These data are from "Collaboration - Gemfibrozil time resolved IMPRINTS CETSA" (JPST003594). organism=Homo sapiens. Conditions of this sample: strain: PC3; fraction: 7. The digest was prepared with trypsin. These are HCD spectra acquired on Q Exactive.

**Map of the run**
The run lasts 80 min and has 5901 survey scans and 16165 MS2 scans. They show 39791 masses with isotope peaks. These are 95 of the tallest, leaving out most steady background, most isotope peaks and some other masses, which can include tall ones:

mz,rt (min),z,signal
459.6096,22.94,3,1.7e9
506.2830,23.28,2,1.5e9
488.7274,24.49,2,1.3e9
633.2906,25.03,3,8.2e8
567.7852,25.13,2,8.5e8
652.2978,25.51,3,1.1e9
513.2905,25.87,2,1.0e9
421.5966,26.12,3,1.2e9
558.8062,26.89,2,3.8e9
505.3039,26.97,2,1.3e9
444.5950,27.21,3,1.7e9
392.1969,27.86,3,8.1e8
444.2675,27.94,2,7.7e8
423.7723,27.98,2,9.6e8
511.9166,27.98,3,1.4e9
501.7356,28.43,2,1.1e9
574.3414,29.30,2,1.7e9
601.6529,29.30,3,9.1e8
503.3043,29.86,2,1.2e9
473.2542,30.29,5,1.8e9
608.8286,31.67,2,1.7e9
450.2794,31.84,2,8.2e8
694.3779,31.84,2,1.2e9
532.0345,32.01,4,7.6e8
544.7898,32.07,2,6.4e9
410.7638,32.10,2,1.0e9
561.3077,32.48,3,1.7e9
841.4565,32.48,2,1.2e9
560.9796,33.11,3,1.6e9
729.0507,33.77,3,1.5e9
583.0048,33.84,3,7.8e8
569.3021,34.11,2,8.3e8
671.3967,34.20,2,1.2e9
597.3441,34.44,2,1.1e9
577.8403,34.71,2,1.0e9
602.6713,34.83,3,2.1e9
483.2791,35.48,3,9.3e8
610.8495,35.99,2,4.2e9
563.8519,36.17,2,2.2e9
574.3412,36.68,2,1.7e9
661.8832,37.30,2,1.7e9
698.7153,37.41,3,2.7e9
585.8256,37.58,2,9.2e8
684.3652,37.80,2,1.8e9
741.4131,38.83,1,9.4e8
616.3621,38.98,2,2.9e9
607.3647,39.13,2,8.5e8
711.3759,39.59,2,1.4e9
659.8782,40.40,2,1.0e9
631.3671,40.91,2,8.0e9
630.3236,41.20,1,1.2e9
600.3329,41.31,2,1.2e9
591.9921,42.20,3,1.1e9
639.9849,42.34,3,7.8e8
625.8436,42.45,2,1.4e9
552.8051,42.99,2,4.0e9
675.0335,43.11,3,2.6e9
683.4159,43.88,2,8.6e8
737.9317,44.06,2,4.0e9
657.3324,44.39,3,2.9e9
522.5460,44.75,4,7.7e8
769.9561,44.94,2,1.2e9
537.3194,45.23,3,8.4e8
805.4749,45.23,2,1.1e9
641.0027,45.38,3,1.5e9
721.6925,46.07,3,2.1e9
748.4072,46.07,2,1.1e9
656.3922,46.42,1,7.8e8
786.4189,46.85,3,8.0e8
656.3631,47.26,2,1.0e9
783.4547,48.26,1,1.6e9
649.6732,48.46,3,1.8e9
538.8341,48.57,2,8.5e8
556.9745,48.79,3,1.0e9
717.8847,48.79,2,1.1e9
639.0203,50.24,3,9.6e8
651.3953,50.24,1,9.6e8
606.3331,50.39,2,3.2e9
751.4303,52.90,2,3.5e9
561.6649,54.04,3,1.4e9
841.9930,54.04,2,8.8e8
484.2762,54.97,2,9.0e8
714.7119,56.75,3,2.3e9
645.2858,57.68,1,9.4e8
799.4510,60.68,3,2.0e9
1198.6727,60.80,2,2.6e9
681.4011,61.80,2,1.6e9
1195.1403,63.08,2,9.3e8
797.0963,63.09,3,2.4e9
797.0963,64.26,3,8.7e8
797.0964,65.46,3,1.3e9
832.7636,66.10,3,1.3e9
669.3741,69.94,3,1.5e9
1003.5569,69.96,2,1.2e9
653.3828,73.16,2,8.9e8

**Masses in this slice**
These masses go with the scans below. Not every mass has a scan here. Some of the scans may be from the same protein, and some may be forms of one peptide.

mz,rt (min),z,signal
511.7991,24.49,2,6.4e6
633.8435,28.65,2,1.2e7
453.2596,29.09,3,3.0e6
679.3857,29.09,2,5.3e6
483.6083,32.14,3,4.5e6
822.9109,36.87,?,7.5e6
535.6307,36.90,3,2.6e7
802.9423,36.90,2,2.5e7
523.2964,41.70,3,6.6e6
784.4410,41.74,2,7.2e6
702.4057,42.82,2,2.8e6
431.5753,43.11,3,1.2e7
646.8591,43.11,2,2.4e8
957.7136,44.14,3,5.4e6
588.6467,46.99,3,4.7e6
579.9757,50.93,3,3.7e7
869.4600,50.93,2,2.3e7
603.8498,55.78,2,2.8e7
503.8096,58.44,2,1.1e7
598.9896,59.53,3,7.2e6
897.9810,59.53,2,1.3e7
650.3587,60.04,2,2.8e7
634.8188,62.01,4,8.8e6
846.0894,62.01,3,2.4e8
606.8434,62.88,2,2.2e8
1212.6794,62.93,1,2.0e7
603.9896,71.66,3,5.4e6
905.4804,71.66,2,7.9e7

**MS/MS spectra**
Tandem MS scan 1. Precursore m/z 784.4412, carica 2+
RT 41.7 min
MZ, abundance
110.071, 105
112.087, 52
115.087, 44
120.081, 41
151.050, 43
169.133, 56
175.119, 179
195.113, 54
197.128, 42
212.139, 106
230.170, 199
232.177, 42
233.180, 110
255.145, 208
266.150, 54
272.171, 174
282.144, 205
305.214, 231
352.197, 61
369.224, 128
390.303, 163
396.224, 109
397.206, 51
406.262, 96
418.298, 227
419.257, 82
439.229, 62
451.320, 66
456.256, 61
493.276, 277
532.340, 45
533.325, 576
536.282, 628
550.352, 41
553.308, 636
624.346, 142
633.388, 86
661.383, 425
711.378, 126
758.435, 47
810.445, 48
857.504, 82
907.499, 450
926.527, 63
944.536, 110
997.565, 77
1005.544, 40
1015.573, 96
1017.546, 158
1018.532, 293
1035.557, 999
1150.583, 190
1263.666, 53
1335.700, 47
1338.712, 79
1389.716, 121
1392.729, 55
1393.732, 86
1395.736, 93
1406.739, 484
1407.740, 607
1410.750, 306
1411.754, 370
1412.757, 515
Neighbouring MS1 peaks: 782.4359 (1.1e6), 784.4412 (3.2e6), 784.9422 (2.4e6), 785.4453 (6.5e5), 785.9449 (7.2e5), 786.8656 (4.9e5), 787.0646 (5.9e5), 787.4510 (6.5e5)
Fragment assignments:
175.119	y1
272.171	y2
456.256	y4
553.308	y5
624.346	y6
711.378	y7
810.445	y8
907.499	y9
1035.557	y10
1150.583	y11
418.298	b1
533.325	b2
661.383	b3
758.435	b4
857.504	b5
944.536	b6
1015.573	b7
255.145	y2-NH3
439.229	y4-NH3
536.282	y5-NH3
1017.546	y10-H2O
1018.532	y10-NH3
926.527	b6-H2O
997.565	b7-H2O
390.303	a1
633.388	a3
169.133	int(PV-CO)
195.113	int(PP)
197.128	int(PV)
266.150	int(APP)
282.144	int(PPS)
112.087	R-NH3 immonium
305.214	tag ion
Likeliest peptide: [TMTpro]-LDQPVSAPPSPR
Probability: 99%
Alternatives: -
Protein: Coiled-coil domain-containing protein 6 (CCDC6, Q16204)

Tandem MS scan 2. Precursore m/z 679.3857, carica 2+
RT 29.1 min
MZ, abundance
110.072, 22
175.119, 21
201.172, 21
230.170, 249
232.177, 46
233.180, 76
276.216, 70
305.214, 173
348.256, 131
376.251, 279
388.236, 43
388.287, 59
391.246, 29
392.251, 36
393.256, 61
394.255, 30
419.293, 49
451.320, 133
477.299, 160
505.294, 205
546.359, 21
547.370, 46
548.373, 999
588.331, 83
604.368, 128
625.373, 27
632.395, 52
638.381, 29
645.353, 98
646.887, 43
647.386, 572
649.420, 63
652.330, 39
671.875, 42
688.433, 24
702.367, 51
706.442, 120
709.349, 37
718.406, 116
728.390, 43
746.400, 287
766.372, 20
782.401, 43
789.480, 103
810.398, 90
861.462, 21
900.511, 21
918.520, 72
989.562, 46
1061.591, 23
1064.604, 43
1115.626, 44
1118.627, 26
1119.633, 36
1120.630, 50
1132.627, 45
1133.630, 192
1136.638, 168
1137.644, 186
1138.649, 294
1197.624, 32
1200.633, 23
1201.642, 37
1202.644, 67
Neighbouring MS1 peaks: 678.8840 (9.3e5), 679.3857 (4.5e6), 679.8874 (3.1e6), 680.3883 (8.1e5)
Fragment assignments:
451.320	y1
548.373	y2
649.420	y3
706.442	y4
376.251	b1
505.294	b2
652.330	b3
709.349	b4
810.398	b5
632.395	y3-NH3
688.433	y4-H2O
789.480	y5-CH4SO
918.520	y6-CH4SO
588.331	b3-CH4SO
645.353	b4-CH4SO
746.400	b5-CH4SO
348.256	a1
477.299	a2
782.401	a5
647.386	p-CH4SO(2+)
305.214	tag ion
Likeliest peptide: [TMTpro]-AEM[Oxidation]GTPK[TMTpro]
Probability: 99%
Alternatives: -
Protein: Exosome complex component RRP42 (EXOSC7, Q15024)

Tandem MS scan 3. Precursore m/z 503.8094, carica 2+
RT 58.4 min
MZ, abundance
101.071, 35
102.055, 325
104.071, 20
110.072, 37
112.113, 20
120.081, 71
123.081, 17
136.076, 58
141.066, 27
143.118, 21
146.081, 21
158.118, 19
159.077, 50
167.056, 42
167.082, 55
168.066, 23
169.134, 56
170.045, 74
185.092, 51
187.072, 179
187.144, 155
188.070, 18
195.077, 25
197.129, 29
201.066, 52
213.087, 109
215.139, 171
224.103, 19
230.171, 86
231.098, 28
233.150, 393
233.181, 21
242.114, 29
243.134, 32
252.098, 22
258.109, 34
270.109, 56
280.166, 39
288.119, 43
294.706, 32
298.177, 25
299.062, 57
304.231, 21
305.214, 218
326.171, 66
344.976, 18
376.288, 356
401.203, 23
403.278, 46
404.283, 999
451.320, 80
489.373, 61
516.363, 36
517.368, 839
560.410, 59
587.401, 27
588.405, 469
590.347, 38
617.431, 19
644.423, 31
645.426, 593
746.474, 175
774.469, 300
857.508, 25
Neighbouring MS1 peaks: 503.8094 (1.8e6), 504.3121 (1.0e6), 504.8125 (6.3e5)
Fragment assignments:
233.150	y2
404.283	b1
517.368	b2
588.405	b3
645.426	b4
774.469	b5
215.139	y2-H2O
401.203	y4-H2O
857.508	b6-H2O
376.288	a1
489.373	a2
560.410	a3
617.431	a4
746.474	a5
159.077	int(GE-CO)
187.072	int(GE)
213.087	int(ET-H2O)
231.098	int(ET)
258.109	int(AGE)
270.109	int(GET-H2O)
288.119	int(GET)
102.055	E immonium
305.214	tag ion
Likeliest peptide: [TMTpro]-VLAGETL
Probability: 90%
Alternatives: -
Protein: Interleukin enhancer-binding factor 3 (ILF3, Q12906)

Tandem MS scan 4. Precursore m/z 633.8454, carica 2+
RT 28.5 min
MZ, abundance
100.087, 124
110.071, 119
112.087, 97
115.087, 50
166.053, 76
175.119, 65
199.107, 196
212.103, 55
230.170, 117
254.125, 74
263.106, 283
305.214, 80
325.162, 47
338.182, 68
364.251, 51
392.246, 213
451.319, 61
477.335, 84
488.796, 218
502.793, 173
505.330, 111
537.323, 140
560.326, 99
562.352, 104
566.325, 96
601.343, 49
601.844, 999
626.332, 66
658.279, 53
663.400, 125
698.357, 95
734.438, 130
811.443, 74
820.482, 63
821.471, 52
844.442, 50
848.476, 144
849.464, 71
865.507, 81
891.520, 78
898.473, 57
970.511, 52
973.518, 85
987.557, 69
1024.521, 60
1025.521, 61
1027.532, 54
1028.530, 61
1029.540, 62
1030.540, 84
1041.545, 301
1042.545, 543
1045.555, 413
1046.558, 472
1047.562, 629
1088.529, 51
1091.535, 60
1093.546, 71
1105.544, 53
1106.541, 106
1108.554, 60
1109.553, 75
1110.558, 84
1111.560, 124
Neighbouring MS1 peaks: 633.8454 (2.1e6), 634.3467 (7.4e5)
Fragment assignments:
166.053	y1
263.106	y2
392.246	b1
505.330	b2
562.352	b3
663.400	b4
734.438	b5
848.476	b6
502.793	b7(2+)
199.107	y2-CH4SO
698.357	y7-CH4SO
811.443	y8-CH4SO
987.557	b7-NH3
364.251	a1
477.335	a2
820.482	a6
601.844	p-CH4SO(2+)
112.087	R-NH3 immonium
305.214	tag ion
Likeliest peptide: [TMTpro]-SIGTANRPM[Oxidation]
Probability: 98%
Alternatives: -
Protein: Interleukin enhancer-binding factor 3 (ILF3, Q12906)

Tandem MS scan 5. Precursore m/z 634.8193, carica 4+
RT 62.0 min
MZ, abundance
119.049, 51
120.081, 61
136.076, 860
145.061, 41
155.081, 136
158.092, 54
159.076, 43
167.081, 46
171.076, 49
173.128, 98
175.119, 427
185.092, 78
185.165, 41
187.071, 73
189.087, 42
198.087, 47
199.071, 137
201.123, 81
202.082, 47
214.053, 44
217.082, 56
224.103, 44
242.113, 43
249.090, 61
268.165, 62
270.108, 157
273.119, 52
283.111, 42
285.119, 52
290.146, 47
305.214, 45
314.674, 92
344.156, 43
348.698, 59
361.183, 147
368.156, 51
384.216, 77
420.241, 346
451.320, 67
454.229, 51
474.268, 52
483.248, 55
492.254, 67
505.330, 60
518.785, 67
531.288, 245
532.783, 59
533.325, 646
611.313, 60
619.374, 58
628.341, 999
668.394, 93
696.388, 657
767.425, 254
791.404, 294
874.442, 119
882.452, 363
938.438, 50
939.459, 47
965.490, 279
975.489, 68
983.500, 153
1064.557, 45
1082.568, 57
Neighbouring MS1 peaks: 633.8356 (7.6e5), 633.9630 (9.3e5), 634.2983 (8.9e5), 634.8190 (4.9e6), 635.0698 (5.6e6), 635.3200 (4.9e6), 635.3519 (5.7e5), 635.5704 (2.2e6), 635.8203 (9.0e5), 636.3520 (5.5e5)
Fragment assignments:
175.119	y1
290.146	y2
361.183	y3
474.268	y4
531.288	y5
628.341	y6
314.674	y6(2+)
791.404	y7
938.438	y8
420.241	b1
533.325	b2
696.388	b3
767.425	b4
882.452	b5
983.500	b6
1082.568	b7
158.092	y1-NH3
273.119	y2-NH3
344.156	y3-NH3
611.313	y6-NH3
874.442	y8-CH4SO
975.489	y9-CH4SO
965.490	b6-H2O
1064.557	b7-H2O
505.330	a2
668.394	a3
145.061	int(SG)
155.081	int(PG)
159.076	int(GT)
173.128	int(TV-CO)
187.071	int(AN[Deamidated])
189.087	int(N[Deamidated]T-CO)
199.071	int(N[Deamidated]T-H2O)
201.123	int(TV)
202.082	int(SGG)
217.082	int(N[Deamidated]T)
249.090	int(TM[Oxidation])
268.165	int(PGI)
454.229	int(PGIAD)
136.076	Y immonium
305.214	tag ion
Likeliest peptide: [TMTpro]-DLYAN[Deamidated]TVLSGGTTM[Oxidation]YPGIADR
Probability: 99%
Alternatives: -
Protein: Actin, cytoplasmic 2 (ACTG1, P63261) (or a close relative)

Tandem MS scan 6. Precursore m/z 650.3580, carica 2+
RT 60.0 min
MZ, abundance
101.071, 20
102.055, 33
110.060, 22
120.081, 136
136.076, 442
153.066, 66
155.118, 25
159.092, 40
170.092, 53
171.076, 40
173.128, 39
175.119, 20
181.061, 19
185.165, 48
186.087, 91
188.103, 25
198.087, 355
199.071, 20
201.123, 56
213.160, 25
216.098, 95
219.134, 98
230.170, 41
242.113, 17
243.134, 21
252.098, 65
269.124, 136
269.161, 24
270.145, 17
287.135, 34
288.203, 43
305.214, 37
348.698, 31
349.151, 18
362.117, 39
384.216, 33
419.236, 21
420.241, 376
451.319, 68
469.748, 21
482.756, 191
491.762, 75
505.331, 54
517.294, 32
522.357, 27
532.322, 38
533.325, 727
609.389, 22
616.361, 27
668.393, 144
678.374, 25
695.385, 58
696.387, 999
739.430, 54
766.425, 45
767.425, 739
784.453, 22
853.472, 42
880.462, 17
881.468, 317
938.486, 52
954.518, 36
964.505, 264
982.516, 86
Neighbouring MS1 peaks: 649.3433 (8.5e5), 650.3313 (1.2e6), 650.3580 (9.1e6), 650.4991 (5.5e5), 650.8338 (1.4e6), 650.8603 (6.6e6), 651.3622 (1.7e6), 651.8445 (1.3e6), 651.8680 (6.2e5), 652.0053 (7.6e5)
Against scan 5, this peptide measures about 1236.55 Da lighter. Recurring here: that scan's b1, b2, b3 and b4.
Fragment assignments:
219.134	y2
420.241	b1
533.325	b2
696.387	b3
767.425	b4
881.468	b5
982.516	b6
201.123	y2-H2O
678.374	b3-H2O
964.505	b6-H2O
505.331	a2
668.393	a3
739.430	a4
853.472	a5
954.518	a6
185.165	int(VL-CO)
186.087	int(AN)
188.103	int(NT-CO)
198.087	int(NT-H2O)
213.160	int(VL)
216.098	int(NT)
269.124	int(ANT-H2O)
287.135	int(ANT)
349.151	int(YAN)
136.076	Y immonium
305.214	tag ion
Likeliest peptide: [TMTpro]-DLYANTVLS
Probability: 99%
Alternatives: -
Protein: Actin, cytoplasmic 2 (ACTG1, P63261) (or a close relative)

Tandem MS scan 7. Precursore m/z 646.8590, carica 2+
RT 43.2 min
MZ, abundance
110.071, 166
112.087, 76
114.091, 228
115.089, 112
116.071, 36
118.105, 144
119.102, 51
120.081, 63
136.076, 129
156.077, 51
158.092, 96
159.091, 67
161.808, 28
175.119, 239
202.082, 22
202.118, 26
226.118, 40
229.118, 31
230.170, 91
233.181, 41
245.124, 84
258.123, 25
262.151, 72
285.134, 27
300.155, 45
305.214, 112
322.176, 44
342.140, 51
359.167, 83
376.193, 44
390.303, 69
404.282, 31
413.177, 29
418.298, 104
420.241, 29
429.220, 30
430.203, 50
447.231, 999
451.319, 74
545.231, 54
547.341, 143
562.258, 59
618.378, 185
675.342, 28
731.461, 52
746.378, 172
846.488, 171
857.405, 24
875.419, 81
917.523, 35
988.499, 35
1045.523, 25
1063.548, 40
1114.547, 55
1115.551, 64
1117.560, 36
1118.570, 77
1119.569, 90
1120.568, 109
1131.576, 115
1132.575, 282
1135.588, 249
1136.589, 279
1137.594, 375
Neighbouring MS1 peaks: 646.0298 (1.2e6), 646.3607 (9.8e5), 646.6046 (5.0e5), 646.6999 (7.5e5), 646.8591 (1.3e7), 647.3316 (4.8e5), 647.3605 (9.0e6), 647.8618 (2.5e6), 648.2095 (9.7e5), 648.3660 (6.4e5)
Fragment assignments:
175.119	y1
262.151	y2
376.193	y3
447.231	y4
562.258	y5
675.342	y6
746.378	y7
875.419	y8
418.298	b1
547.341	b2
618.378	b3
731.461	b4
846.488	b5
917.523	b6
158.092	y1-NH3
245.124	y2-NH3
359.167	y3-NH3
429.220	y4-H2O
430.203	y4-NH3
545.231	y5-NH3
857.405	y8-H2O
390.303	a1
202.082	int(NS)
229.118	int(LD)
300.155	int(ALD)
112.087	R-NH3 immonium
305.214	tag ion
Likeliest peptide: [TMTpro]-LEALDANSR
Probability: 99%
Alternatives: -
Protein: Clathrin light chain A (CLTA, P09496)

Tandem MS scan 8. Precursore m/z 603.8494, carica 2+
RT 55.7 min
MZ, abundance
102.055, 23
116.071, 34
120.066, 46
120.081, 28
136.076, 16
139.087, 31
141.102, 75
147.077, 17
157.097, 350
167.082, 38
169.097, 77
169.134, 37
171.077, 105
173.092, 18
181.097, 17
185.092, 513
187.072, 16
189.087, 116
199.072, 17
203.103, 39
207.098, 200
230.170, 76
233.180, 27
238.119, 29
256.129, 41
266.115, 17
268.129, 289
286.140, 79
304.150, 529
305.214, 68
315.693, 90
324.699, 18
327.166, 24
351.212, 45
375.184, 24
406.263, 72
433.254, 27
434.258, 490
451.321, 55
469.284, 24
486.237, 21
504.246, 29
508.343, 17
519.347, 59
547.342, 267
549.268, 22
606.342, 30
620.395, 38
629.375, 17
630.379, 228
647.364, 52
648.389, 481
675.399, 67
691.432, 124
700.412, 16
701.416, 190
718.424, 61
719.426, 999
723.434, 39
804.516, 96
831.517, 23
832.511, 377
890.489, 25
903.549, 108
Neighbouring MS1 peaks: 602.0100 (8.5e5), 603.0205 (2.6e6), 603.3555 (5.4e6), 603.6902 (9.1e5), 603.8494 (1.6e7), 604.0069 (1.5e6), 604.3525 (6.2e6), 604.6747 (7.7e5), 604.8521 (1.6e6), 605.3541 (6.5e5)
Fragment assignments:
120.066	y1
207.098	y2
304.150	y3
375.184	y4
434.258	b1
547.342	b2
648.389	b3
719.426	b4
832.511	b5
903.549	b6
102.055	y1-H2O
189.087	y2-H2O
286.140	y3-H2O
630.379	b3-H2O
701.416	b4-H2O
406.263	a1
519.347	a2
620.395	a3
691.432	a4
804.516	a5
141.102	int(AP-CO)
157.097	int(PS-CO)
167.082	int(PS-H2O)
169.097	int(AP)
173.092	int(TA)
185.092	int(PS)
238.119	int(APS-H2O)
256.129	int(APS)
305.214	tag ion
Likeliest peptide: [TMTpro]-EITALAPST
Probability: 99%
Alternatives: -
Protein: Actin, cytoplasmic 2 (ACTG1, P63261) (or a close relative)

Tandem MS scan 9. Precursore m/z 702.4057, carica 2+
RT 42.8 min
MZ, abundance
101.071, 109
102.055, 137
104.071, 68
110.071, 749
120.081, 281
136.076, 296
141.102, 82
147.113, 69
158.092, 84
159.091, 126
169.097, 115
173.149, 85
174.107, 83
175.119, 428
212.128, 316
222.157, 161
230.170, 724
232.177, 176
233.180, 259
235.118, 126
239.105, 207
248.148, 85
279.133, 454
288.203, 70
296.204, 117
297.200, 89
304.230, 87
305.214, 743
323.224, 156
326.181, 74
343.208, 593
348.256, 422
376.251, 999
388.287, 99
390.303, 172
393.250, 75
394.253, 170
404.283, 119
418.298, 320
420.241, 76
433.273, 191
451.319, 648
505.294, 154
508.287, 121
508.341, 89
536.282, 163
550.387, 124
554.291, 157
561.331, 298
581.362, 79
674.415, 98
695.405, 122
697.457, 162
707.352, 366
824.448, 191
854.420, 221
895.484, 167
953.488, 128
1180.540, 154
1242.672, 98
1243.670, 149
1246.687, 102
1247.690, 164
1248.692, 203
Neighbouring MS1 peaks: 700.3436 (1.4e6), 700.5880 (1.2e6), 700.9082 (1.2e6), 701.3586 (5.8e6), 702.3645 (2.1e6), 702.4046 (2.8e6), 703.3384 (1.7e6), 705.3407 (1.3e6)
Fragment assignments:
451.319	y1
550.387	y2
697.457	y3
376.251	b1
505.294	b2
707.352	b4
854.420	b5
953.488	b6
348.256	a1
102.055	E immonium
120.081	F immonium
305.214	tag ion
Likeliest peptide: [TMTpro]-AESDFVK[TMTpro]
Probability: 98%
Alternatives: -
Protein: Ribosomal RNA processing protein 1 homolog B (RRP1B, Q14684)

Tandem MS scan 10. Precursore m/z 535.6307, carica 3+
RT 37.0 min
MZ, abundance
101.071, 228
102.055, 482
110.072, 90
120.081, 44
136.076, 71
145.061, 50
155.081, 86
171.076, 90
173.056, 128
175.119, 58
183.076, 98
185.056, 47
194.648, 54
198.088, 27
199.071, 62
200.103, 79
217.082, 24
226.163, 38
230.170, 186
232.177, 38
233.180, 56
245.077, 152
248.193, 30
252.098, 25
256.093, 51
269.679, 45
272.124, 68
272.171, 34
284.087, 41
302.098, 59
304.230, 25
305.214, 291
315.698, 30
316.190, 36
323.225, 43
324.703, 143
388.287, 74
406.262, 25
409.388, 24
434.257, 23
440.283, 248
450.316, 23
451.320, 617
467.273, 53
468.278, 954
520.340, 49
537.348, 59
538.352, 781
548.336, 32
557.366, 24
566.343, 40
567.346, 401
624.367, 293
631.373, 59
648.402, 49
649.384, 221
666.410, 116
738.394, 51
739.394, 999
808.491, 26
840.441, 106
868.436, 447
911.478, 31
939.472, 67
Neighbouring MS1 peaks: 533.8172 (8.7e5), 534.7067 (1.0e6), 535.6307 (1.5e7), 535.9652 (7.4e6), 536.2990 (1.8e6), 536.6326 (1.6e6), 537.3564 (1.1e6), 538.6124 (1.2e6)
Fragment assignments:
451.320	y1
226.163	y1(2+)
538.352	y2
269.679	y2(2+)
666.410	y3
468.278	b1
567.346	b2
624.367	b3
739.394	b4
868.436	b5
939.472	b6
520.340	y2-H2O
648.402	y3-H2O
649.384	y3-NH3
324.703	y3-H2O(2+)
440.283	a1
840.441	a5
911.478	a6
145.061	int(GD-CO)
173.056	int(GD)
200.103	int(AQ)
217.082	int(DE-CO)
245.077	int(DE)
272.124	int(VGD)
284.087	int(GDE-H2O)
302.098	int(GDE)
101.071	Q immonium
102.055	E immonium
136.076	Y immonium
305.214	tag ion
Likeliest peptide: [TMTpro]-YVGDEAQSK[TMTpro]
Probability: 99%
Alternatives: -
Protein: Actin, cytoplasmic 2 (ACTG1, P63261) (or a close relative)

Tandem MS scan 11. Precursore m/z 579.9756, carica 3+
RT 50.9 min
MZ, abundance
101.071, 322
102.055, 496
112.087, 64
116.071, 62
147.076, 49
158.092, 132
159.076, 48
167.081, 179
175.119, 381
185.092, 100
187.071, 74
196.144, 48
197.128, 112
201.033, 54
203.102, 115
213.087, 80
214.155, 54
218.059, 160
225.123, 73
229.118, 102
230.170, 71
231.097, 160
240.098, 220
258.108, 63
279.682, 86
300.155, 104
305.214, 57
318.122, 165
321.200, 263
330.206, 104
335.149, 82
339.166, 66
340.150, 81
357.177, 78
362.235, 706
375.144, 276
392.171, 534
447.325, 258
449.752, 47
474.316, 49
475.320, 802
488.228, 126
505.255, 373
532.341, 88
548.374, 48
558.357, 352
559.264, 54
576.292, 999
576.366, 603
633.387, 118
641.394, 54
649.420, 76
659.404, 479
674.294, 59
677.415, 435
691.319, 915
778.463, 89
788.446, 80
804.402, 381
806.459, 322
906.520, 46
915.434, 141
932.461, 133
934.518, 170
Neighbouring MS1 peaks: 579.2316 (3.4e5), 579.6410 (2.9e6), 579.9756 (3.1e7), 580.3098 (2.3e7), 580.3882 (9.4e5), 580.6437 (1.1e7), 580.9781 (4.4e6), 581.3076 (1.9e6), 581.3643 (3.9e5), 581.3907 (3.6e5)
Fragment assignments:
175.119	y1
335.149	y2
392.171	y3
505.255	y4
576.292	y5
691.319	y6
804.402	y7
932.461	y8
362.235	b1
475.320	b2
576.366	b3
677.415	b4
806.459	b5
934.518	b6
158.092	y1-NH3
318.122	y2-NH3
375.144	y3-NH3
488.228	y4-NH3
559.264	y5-NH3
674.294	y6-NH3
915.434	y8-NH3
558.357	b3-H2O
659.404	b4-H2O
788.446	b5-H2O
447.325	a2
548.374	a3
649.420	a4
778.463	a5
906.520	a6
159.076	int(DA-CO)
185.092	int(TT-H2O)
187.071	int(DA)
203.102	int(TT)
213.087	int(TE-H2O)
218.059	int(GC[Carbamidomethyl])
229.118	int(LD)
231.097	int(TE)
240.098	int(EQ-H2O)
258.108	int(EQ)
300.155	int(LDA)
357.177	int(QLD)
101.071	Q immonium
102.055	E immonium
112.087	R-NH3 immonium
305.214	tag ion
Likeliest peptide: [TMTpro]-GITTEQLDALGC[Carbamidomethyl]R
Probability: 99%
Alternatives: -
Protein: Queuine tRNA-ribosyltransferase catalytic subunit 1 (QTRT1, Q9BXR0)

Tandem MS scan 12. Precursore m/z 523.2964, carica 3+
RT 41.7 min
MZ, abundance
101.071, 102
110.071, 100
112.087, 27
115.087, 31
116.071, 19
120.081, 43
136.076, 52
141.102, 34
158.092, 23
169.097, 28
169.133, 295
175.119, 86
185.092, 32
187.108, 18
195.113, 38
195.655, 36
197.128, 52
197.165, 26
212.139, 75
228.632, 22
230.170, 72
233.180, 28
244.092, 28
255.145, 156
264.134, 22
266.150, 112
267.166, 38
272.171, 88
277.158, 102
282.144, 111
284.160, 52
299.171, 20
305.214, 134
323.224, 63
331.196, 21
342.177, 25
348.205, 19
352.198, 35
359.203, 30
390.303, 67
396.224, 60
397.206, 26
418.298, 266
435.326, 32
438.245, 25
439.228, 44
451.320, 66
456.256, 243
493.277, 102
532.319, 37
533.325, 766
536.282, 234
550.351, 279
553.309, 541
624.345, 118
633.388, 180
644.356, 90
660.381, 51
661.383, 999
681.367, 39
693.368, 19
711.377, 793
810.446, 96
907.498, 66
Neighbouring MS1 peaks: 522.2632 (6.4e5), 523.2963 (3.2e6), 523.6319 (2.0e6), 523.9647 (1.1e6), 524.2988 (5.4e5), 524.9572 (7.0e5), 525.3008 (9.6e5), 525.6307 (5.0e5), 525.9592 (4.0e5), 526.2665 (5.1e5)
Same neutral mass as scan 1, in a different charge state and at about the same time. The peaks in common include that scan's y1, y2, y4, y5, y6, y7, y8 and y9.
Fragment assignments:
175.119	y1
272.171	y2
359.203	y3
456.256	y4
228.632	y4(2+)
553.309	y5
277.158	y5(2+)
624.345	y6
711.377	y7
810.446	y8
907.498	y9
418.298	b1
533.325	b2
661.383	b3
158.092	y1-NH3
255.145	y2-NH3
342.177	y3-NH3
438.245	y4-H2O
439.228	y4-NH3
536.282	y5-NH3
693.368	y7-H2O
644.356	b3-NH3
390.303	a1
633.388	a3
141.102	int(AP-CO)
169.097	int(AP)
169.133	int(PV-CO)
185.092	int(PS)
187.108	int(VS)
195.113	int(PP)
197.128	int(PV)
244.092	int(DQ)
264.134	int(PPS-H2O)
266.150	int(APP)
282.144	int(PPS)
284.160	int(PVS)
101.071	Q immonium
112.087	R-NH3 immonium
305.214	tag ion
Likeliest peptide: [TMTpro]-LDQPVSAPPSPR
Probability: 99%
Alternatives: -
Protein: Coiled-coil domain-containing protein 6 (CCDC6, Q16204)

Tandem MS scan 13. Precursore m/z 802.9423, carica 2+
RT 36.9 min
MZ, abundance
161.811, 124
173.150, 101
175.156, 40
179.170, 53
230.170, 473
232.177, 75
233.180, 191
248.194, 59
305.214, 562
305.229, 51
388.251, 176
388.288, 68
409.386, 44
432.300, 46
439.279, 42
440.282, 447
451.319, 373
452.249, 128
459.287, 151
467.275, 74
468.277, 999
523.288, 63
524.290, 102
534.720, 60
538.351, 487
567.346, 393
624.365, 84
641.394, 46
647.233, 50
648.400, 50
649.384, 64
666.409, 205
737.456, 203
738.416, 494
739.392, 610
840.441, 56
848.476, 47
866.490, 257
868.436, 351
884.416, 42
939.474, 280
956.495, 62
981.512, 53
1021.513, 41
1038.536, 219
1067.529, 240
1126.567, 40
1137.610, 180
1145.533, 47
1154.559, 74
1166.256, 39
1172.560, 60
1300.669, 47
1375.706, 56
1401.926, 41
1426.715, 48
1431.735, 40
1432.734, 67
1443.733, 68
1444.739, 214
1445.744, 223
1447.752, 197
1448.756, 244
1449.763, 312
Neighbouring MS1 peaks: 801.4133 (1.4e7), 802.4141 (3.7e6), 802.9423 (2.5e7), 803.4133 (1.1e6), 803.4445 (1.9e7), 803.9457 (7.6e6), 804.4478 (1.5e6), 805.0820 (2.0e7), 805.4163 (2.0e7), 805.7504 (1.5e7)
Same neutral mass as scan 10, at another charge and at about the same time. The peaks in common include that scan's b2, b3, b4, b5, b6, y1, y2 and y3.
Fragment assignments:
451.319	y1
538.351	y2
666.409	y3
866.490	y5
981.512	y6
1038.536	y7
1137.610	y8
468.277	b1
567.346	b2
624.365	b3
739.392	b4
868.436	b5
939.474	b6
1067.529	b7
1154.559	b8
648.400	y3-H2O
649.384	y3-NH3
848.476	y5-H2O
1021.513	y7-NH3
440.282	a1
840.441	a5
1126.567	a8
305.214	tag ion
Likeliest peptide: [TMTpro]-YVGDEAQSK[TMTpro]
Probability: 99%
Alternatives: -
Protein: Actin, cytoplasmic 2 (ACTG1, P63261) (or a close relative)

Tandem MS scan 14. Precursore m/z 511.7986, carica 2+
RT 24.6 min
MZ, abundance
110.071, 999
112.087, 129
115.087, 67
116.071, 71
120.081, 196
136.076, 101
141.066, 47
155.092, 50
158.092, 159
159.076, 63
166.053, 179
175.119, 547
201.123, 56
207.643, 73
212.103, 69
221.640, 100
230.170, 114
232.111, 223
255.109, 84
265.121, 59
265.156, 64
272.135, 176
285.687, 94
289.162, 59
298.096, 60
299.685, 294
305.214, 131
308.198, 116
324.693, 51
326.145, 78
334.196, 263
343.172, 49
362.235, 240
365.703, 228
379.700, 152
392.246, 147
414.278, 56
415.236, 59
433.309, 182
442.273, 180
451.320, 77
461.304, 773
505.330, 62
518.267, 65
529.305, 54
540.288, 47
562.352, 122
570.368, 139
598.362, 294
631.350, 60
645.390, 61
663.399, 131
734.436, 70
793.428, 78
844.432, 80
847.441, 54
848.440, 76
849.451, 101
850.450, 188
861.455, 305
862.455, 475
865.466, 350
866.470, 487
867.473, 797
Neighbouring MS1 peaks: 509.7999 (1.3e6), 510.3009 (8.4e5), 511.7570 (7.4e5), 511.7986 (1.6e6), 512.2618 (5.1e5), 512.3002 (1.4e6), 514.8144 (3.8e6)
Compared with scan 4, the neutral mass is about 244.09 Da lighter. Recurring here: that scan's b1, b2, b3, b4 and b5.
Fragment assignments:
175.119	y1
289.162	y2
518.267	y5
631.350	y6
392.246	b1
505.330	b2
562.352	b3
663.399	b4
734.436	b5
158.092	y1-NH3
272.135	y2-NH3
343.172	y3-NH3
645.390	b4-H2O
112.087	R-NH3 immonium
305.214	tag ion
Likeliest peptide: [TMTpro]-SIGTANR
Probability: 99%
Alternatives: -
Protein: Interleukin enhancer-binding factor 3 (ILF3, Q12906)

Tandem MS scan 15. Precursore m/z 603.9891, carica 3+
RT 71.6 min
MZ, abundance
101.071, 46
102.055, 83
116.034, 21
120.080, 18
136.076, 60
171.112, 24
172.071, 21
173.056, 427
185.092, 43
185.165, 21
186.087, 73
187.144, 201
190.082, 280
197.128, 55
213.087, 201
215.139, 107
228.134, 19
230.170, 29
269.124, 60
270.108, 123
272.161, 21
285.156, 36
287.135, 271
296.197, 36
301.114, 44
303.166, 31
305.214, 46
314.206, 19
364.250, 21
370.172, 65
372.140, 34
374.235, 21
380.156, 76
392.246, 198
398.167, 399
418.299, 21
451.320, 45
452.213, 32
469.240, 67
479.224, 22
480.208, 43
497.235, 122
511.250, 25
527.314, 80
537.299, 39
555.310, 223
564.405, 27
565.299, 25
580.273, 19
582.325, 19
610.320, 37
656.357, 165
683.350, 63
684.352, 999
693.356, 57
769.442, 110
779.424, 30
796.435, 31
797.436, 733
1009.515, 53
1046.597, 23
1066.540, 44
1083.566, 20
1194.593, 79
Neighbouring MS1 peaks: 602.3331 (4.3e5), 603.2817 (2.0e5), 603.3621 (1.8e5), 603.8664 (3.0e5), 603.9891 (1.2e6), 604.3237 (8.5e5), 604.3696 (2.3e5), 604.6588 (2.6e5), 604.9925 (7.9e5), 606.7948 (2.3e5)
Fragment assignments:
190.082	y2
303.166	y3
392.246	b1
555.310	b2
684.352	b3
797.436	b4
1009.515	b6
1066.540	b7
1194.593	b8
116.034	y1-NH3
172.071	y2-H2O
173.056	y2-NH3
285.156	y3-H2O
537.299	b2-H2O
779.424	b4-H2O
364.250	a1
527.314	a2
656.357	a3
769.442	a4
171.112	int(IG)
185.092	int(PD-CO)
186.087	int(GQ)
187.144	int(IT-CO)
197.128	int(IT-H2O)
213.087	int(PD)
215.139	int(IT)
228.134	int(QV)
270.108	int(PDG)
272.161	int(TIG)
296.197	int(VIT-H2O)
301.114	int(DGQ)
314.206	int(VIT)
398.167	int(PDGQ)
497.235	int(PDGQV)
610.320	int(PDGQVI)
101.071	Q immonium
102.055	E immonium
136.076	Y immonium
305.214	tag ion
Likeliest peptide: [TMTpro]-SYELPDGQVITIGN
Probability: 99%
Alternatives: -
Protein: Actin, cytoplasmic 2 (ACTG1, P63261) (or a close relative)

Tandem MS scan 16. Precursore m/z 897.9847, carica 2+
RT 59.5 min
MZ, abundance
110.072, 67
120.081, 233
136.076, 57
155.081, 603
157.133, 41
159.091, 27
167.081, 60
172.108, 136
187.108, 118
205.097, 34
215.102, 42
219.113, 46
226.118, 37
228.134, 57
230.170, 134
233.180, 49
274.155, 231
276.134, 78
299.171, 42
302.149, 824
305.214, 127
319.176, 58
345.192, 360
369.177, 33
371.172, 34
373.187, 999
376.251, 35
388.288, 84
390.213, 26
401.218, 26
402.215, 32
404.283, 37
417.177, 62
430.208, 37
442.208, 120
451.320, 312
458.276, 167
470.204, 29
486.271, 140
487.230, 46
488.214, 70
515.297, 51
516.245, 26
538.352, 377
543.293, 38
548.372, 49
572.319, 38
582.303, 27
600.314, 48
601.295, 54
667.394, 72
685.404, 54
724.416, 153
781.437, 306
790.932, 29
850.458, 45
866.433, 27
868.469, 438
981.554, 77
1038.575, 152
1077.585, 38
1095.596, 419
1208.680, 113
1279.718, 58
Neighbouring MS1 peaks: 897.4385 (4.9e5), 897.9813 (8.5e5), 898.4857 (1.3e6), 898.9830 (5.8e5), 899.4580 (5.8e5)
Fragment assignments:
451.320	y1
538.352	y2
667.394	y3
724.416	y4
781.437	y5
868.469	y6
981.554	y7
1038.575	y8
1095.596	y9
1208.680	y10
1279.718	y11
790.932	y14(2+)
215.102	b2
369.177	b4
516.245	b5
850.458	y6-H2O
1077.585	y9-H2O
187.108	a2
228.134	int(IGG)
276.134	int(GFA)
299.171	int(AIGG)
302.149	int(PGF)
373.187	int(PGFA)
401.218	int(VPGF)
486.271	int(PGFAI)
543.293	int(PGFAIG)
120.081	F immonium
305.214	tag ion
Likeliest peptide: DVPGFAIGGLSGGESK[TMTpro]
Probability: 99%
Alternatives: -
Protein: Queuine tRNA-ribosyltransferase catalytic subunit 1 (QTRT1, Q9BXR0)

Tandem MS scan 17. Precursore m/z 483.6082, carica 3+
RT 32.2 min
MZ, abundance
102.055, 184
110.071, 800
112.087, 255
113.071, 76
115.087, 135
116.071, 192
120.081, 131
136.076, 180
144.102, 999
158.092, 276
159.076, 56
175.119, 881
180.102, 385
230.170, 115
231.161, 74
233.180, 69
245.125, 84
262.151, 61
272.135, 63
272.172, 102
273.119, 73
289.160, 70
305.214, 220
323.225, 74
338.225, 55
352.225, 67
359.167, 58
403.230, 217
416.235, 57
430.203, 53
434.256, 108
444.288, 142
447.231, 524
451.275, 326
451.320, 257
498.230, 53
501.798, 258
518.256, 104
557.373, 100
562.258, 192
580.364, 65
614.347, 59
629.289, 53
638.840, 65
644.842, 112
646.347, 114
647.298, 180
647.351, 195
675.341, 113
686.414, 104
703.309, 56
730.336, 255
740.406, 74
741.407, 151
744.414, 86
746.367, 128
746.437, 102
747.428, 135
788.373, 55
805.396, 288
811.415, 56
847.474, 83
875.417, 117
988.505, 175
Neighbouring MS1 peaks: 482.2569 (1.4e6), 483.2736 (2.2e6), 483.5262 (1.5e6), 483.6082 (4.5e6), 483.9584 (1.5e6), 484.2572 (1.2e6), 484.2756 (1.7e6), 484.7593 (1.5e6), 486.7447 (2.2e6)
Compared with scan 7, this peptide measures about 156.10 Da heavier. Recurring here: scan 7's y1, y2, y4, y5, y6 and y8.
Fragment assignments:
175.119	y1
262.151	y2
447.231	y4
562.258	y5
675.341	y6
875.417	y8
988.505	y9
231.161	b1(2+)
352.225	b3(2+)
444.288	b5(2+)
501.798	b6(2+)
158.092	y1-NH3
245.125	y2-NH3
359.167	y3-NH3
430.203	y4-NH3
273.119	y5-NH3(2+)
557.373	b2-NH3
686.414	b3-NH3
102.055	E immonium
112.087	R-NH3 immonium
305.214	tag ion
Likeliest peptide: [TMTpro]-RLEALDANSR
Probability: 99%
Alternatives: -
Protein: Clathrin light chain A (CLTA, P09496)

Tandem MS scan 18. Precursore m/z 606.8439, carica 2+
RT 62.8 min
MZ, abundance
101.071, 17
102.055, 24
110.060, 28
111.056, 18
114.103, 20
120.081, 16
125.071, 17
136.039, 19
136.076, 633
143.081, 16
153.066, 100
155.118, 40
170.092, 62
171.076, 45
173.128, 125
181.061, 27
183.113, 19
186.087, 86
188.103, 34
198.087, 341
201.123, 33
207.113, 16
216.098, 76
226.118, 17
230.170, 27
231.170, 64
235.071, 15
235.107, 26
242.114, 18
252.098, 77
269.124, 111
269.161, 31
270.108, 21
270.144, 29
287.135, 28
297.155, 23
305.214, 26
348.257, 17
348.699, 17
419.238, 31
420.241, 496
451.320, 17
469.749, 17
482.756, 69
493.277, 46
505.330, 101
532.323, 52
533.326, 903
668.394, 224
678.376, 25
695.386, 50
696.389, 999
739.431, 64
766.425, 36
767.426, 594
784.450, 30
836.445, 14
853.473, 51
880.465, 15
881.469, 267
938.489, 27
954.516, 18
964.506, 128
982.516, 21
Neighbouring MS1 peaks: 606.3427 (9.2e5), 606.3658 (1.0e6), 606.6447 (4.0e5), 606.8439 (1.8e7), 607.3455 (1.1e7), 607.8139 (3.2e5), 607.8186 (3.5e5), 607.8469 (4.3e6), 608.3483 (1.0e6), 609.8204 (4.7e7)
Compared with scan 6, this peptide measures about 87.03 Da lighter. Shared peaks include scan 6's b1, b2, b3, b4, b5 and b6.
Fragment assignments:
231.170	y2
420.241	b1
533.326	b2
696.389	b3
767.426	b4
881.469	b5
982.516	b6
678.376	b3-H2O
964.506	b6-H2O
505.330	a2
668.394	a3
739.431	a4
853.473	a5
954.516	a6
173.128	int(TV-CO)
183.113	int(TV-H2O)
186.087	int(AN)
188.103	int(NT-CO)
198.087	int(NT-H2O)
201.123	int(TV)
207.113	int(YA-CO)
216.098	int(NT)
235.107	int(YA)
269.124	int(ANT-H2O)
287.135	int(ANT)
136.076	Y immonium
305.214	tag ion
Likeliest peptide: [TMTpro]-DLYANTVL
Probability: 98%
Alternatives: -
Protein: Actin, cytoplasmic 2 (ACTG1, P63261) (or a close relative)

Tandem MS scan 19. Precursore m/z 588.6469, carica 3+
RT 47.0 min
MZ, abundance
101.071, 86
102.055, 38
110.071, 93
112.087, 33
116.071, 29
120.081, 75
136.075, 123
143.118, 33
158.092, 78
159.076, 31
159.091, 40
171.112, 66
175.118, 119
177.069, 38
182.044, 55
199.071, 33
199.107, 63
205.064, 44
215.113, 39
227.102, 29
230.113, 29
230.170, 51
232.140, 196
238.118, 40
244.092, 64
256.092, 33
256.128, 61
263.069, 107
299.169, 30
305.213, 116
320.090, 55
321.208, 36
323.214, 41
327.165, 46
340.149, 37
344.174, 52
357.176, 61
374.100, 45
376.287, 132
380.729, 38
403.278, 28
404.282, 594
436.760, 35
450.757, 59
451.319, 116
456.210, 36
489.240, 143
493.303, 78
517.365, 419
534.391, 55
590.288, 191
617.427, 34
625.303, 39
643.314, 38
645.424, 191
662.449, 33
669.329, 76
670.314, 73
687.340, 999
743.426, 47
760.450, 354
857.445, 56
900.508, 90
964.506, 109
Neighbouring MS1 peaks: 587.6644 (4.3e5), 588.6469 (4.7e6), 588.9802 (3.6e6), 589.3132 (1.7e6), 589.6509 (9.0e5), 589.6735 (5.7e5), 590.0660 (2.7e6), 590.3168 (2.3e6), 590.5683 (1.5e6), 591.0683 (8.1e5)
Fragment assignments:
175.118	y1
232.140	y2
489.240	y5
590.288	y6
687.340	y7
344.174	y7(2+)
857.445	y9
404.282	b1
517.365	b2
645.424	b3
760.450	b4
964.506	b6
158.092	y1-NH3
215.113	y2-NH3
669.329	y7-H2O
670.314	y7-NH3
743.426	b4-NH3
900.508	b6-CH4SO
376.287	a1
617.427	a3
143.118	int(GL-CO)
159.076	int(TG)
171.112	int(GL)
177.069	int(M[Oxidation]G-CO)
199.107	int(PT)
205.064	int(M[Oxidation]G)
230.113	int(TGA)
238.118	int(PTG-H2O)
244.092	int(QD)
256.128	int(PTG)
263.069	int(DM[Oxidation])
320.090	int(DM[Oxidation]G)
327.165	int(PTGA)
357.176	int(LQD)
456.210	int(PTGAE)
101.071	Q immonium
102.055	E immonium
112.087	R-NH3 immonium
305.213	tag ion
Likeliest peptide: [TMTpro]-VLQDM[Oxidation]GLPTGAEGR
Probability: 99%
Alternatives: -
Protein: Interleukin enhancer-binding factor 3 (ILF3, Q12906)

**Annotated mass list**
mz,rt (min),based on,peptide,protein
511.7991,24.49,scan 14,[TMTpro]-SIGTANR,ILF3
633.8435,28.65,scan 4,[TMTpro]-SIGTANRPM[Oxidation],ILF3
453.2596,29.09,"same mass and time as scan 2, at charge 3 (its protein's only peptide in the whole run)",[TMTpro]-AEM[Oxidation]GTPK[TMTpro],EXOSC7 (rests on one peptide)
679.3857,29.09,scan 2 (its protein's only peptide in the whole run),[TMTpro]-AEM[Oxidation]GTPK[TMTpro],EXOSC7 (rests on one peptide)
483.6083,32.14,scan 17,[TMTpro]-RLEALDANSR,CLTA
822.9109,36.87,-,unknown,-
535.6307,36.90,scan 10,[TMTpro]-YVGDEAQSK[TMTpro],ACTG1 (or a close relative)
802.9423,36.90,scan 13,[TMTpro]-YVGDEAQSK[TMTpro],ACTG1 (or a close relative)
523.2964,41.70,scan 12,[TMTpro]-LDQPVSAPPSPR,CCDC6
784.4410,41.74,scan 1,[TMTpro]-LDQPVSAPPSPR,CCDC6
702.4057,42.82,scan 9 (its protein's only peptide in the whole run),[TMTpro]-AESDFVK[TMTpro],RRP1B (rests on one peptide)
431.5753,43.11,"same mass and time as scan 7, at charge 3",[TMTpro]-LEALDANSR,CLTA
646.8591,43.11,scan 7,[TMTpro]-LEALDANSR,CLTA
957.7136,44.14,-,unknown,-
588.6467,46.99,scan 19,[TMTpro]-VLQDM[Oxidation]GLPTGAEGR,ILF3
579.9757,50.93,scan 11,[TMTpro]-GITTEQLDALGC[Carbamidomethyl]R,QTRT1
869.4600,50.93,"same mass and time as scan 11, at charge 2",[TMTpro]-GITTEQLDALGC[Carbamidomethyl]R,QTRT1
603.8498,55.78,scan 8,[TMTpro]-EITALAPST,ACTG1 (or a close relative)
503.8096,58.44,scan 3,[TMTpro]-VLAGETL,ILF3
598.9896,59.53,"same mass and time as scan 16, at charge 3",DVPGFAIGGLSGGESK[TMTpro],QTRT1
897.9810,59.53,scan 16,DVPGFAIGGLSGGESK[TMTpro],QTRT1
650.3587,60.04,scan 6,[TMTpro]-DLYANTVLS,ACTG1 (or a close relative)
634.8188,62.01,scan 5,[TMTpro]-DLYAN[Deamidated]TVLSGGTTM[Oxidation]YPGIADR,ACTG1 (or a close relative)
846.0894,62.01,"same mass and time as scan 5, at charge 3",[TMTpro]-DLYAN[Deamidated]TVLSGGTTM[Oxidation]YPGIADR,ACTG1 (or a close relative)
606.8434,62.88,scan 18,[TMTpro]-DLYANTVL,ACTG1 (or a close relative)
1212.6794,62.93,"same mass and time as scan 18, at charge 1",[TMTpro]-DLYANTVL,ACTG1 (or a close relative)
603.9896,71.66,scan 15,[TMTpro]-SYELPDGQVITIGN,ACTG1 (or a close relative)
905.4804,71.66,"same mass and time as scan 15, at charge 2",[TMTpro]-SYELPDGQVITIGN,ACTG1 (or a close relative)

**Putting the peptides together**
- Scans 3, 4, 14 and 19: 4 peptides of Interleukin enhancer-binding factor 3 (ILF3, Q12906). These scans cover residues 183-189, 258-266 and 461-474 of its 894 residues.
- Scans 5, 6, 8, 10, 13, 15 and 18: 6 peptides of Actin, cytoplasmic 2 (ACTG1, P63261). These scans cover residues 53-61, 239-252, 292-312 and 316-324 of its 375 residues. Each could also come from a close relative.
- Scans 7 and 17: 2 peptides of Clathrin light chain A (CLTA, P09496). These scans cover residues 120-129 of its 248 residues.
- Scans 11 and 16: 2 peptides of Queuine tRNA-ribosyltransferase catalytic subunit 1 (QTRT1, Q9BXR0). These scans cover residues 56-68 and 221-236 of its 403 residues.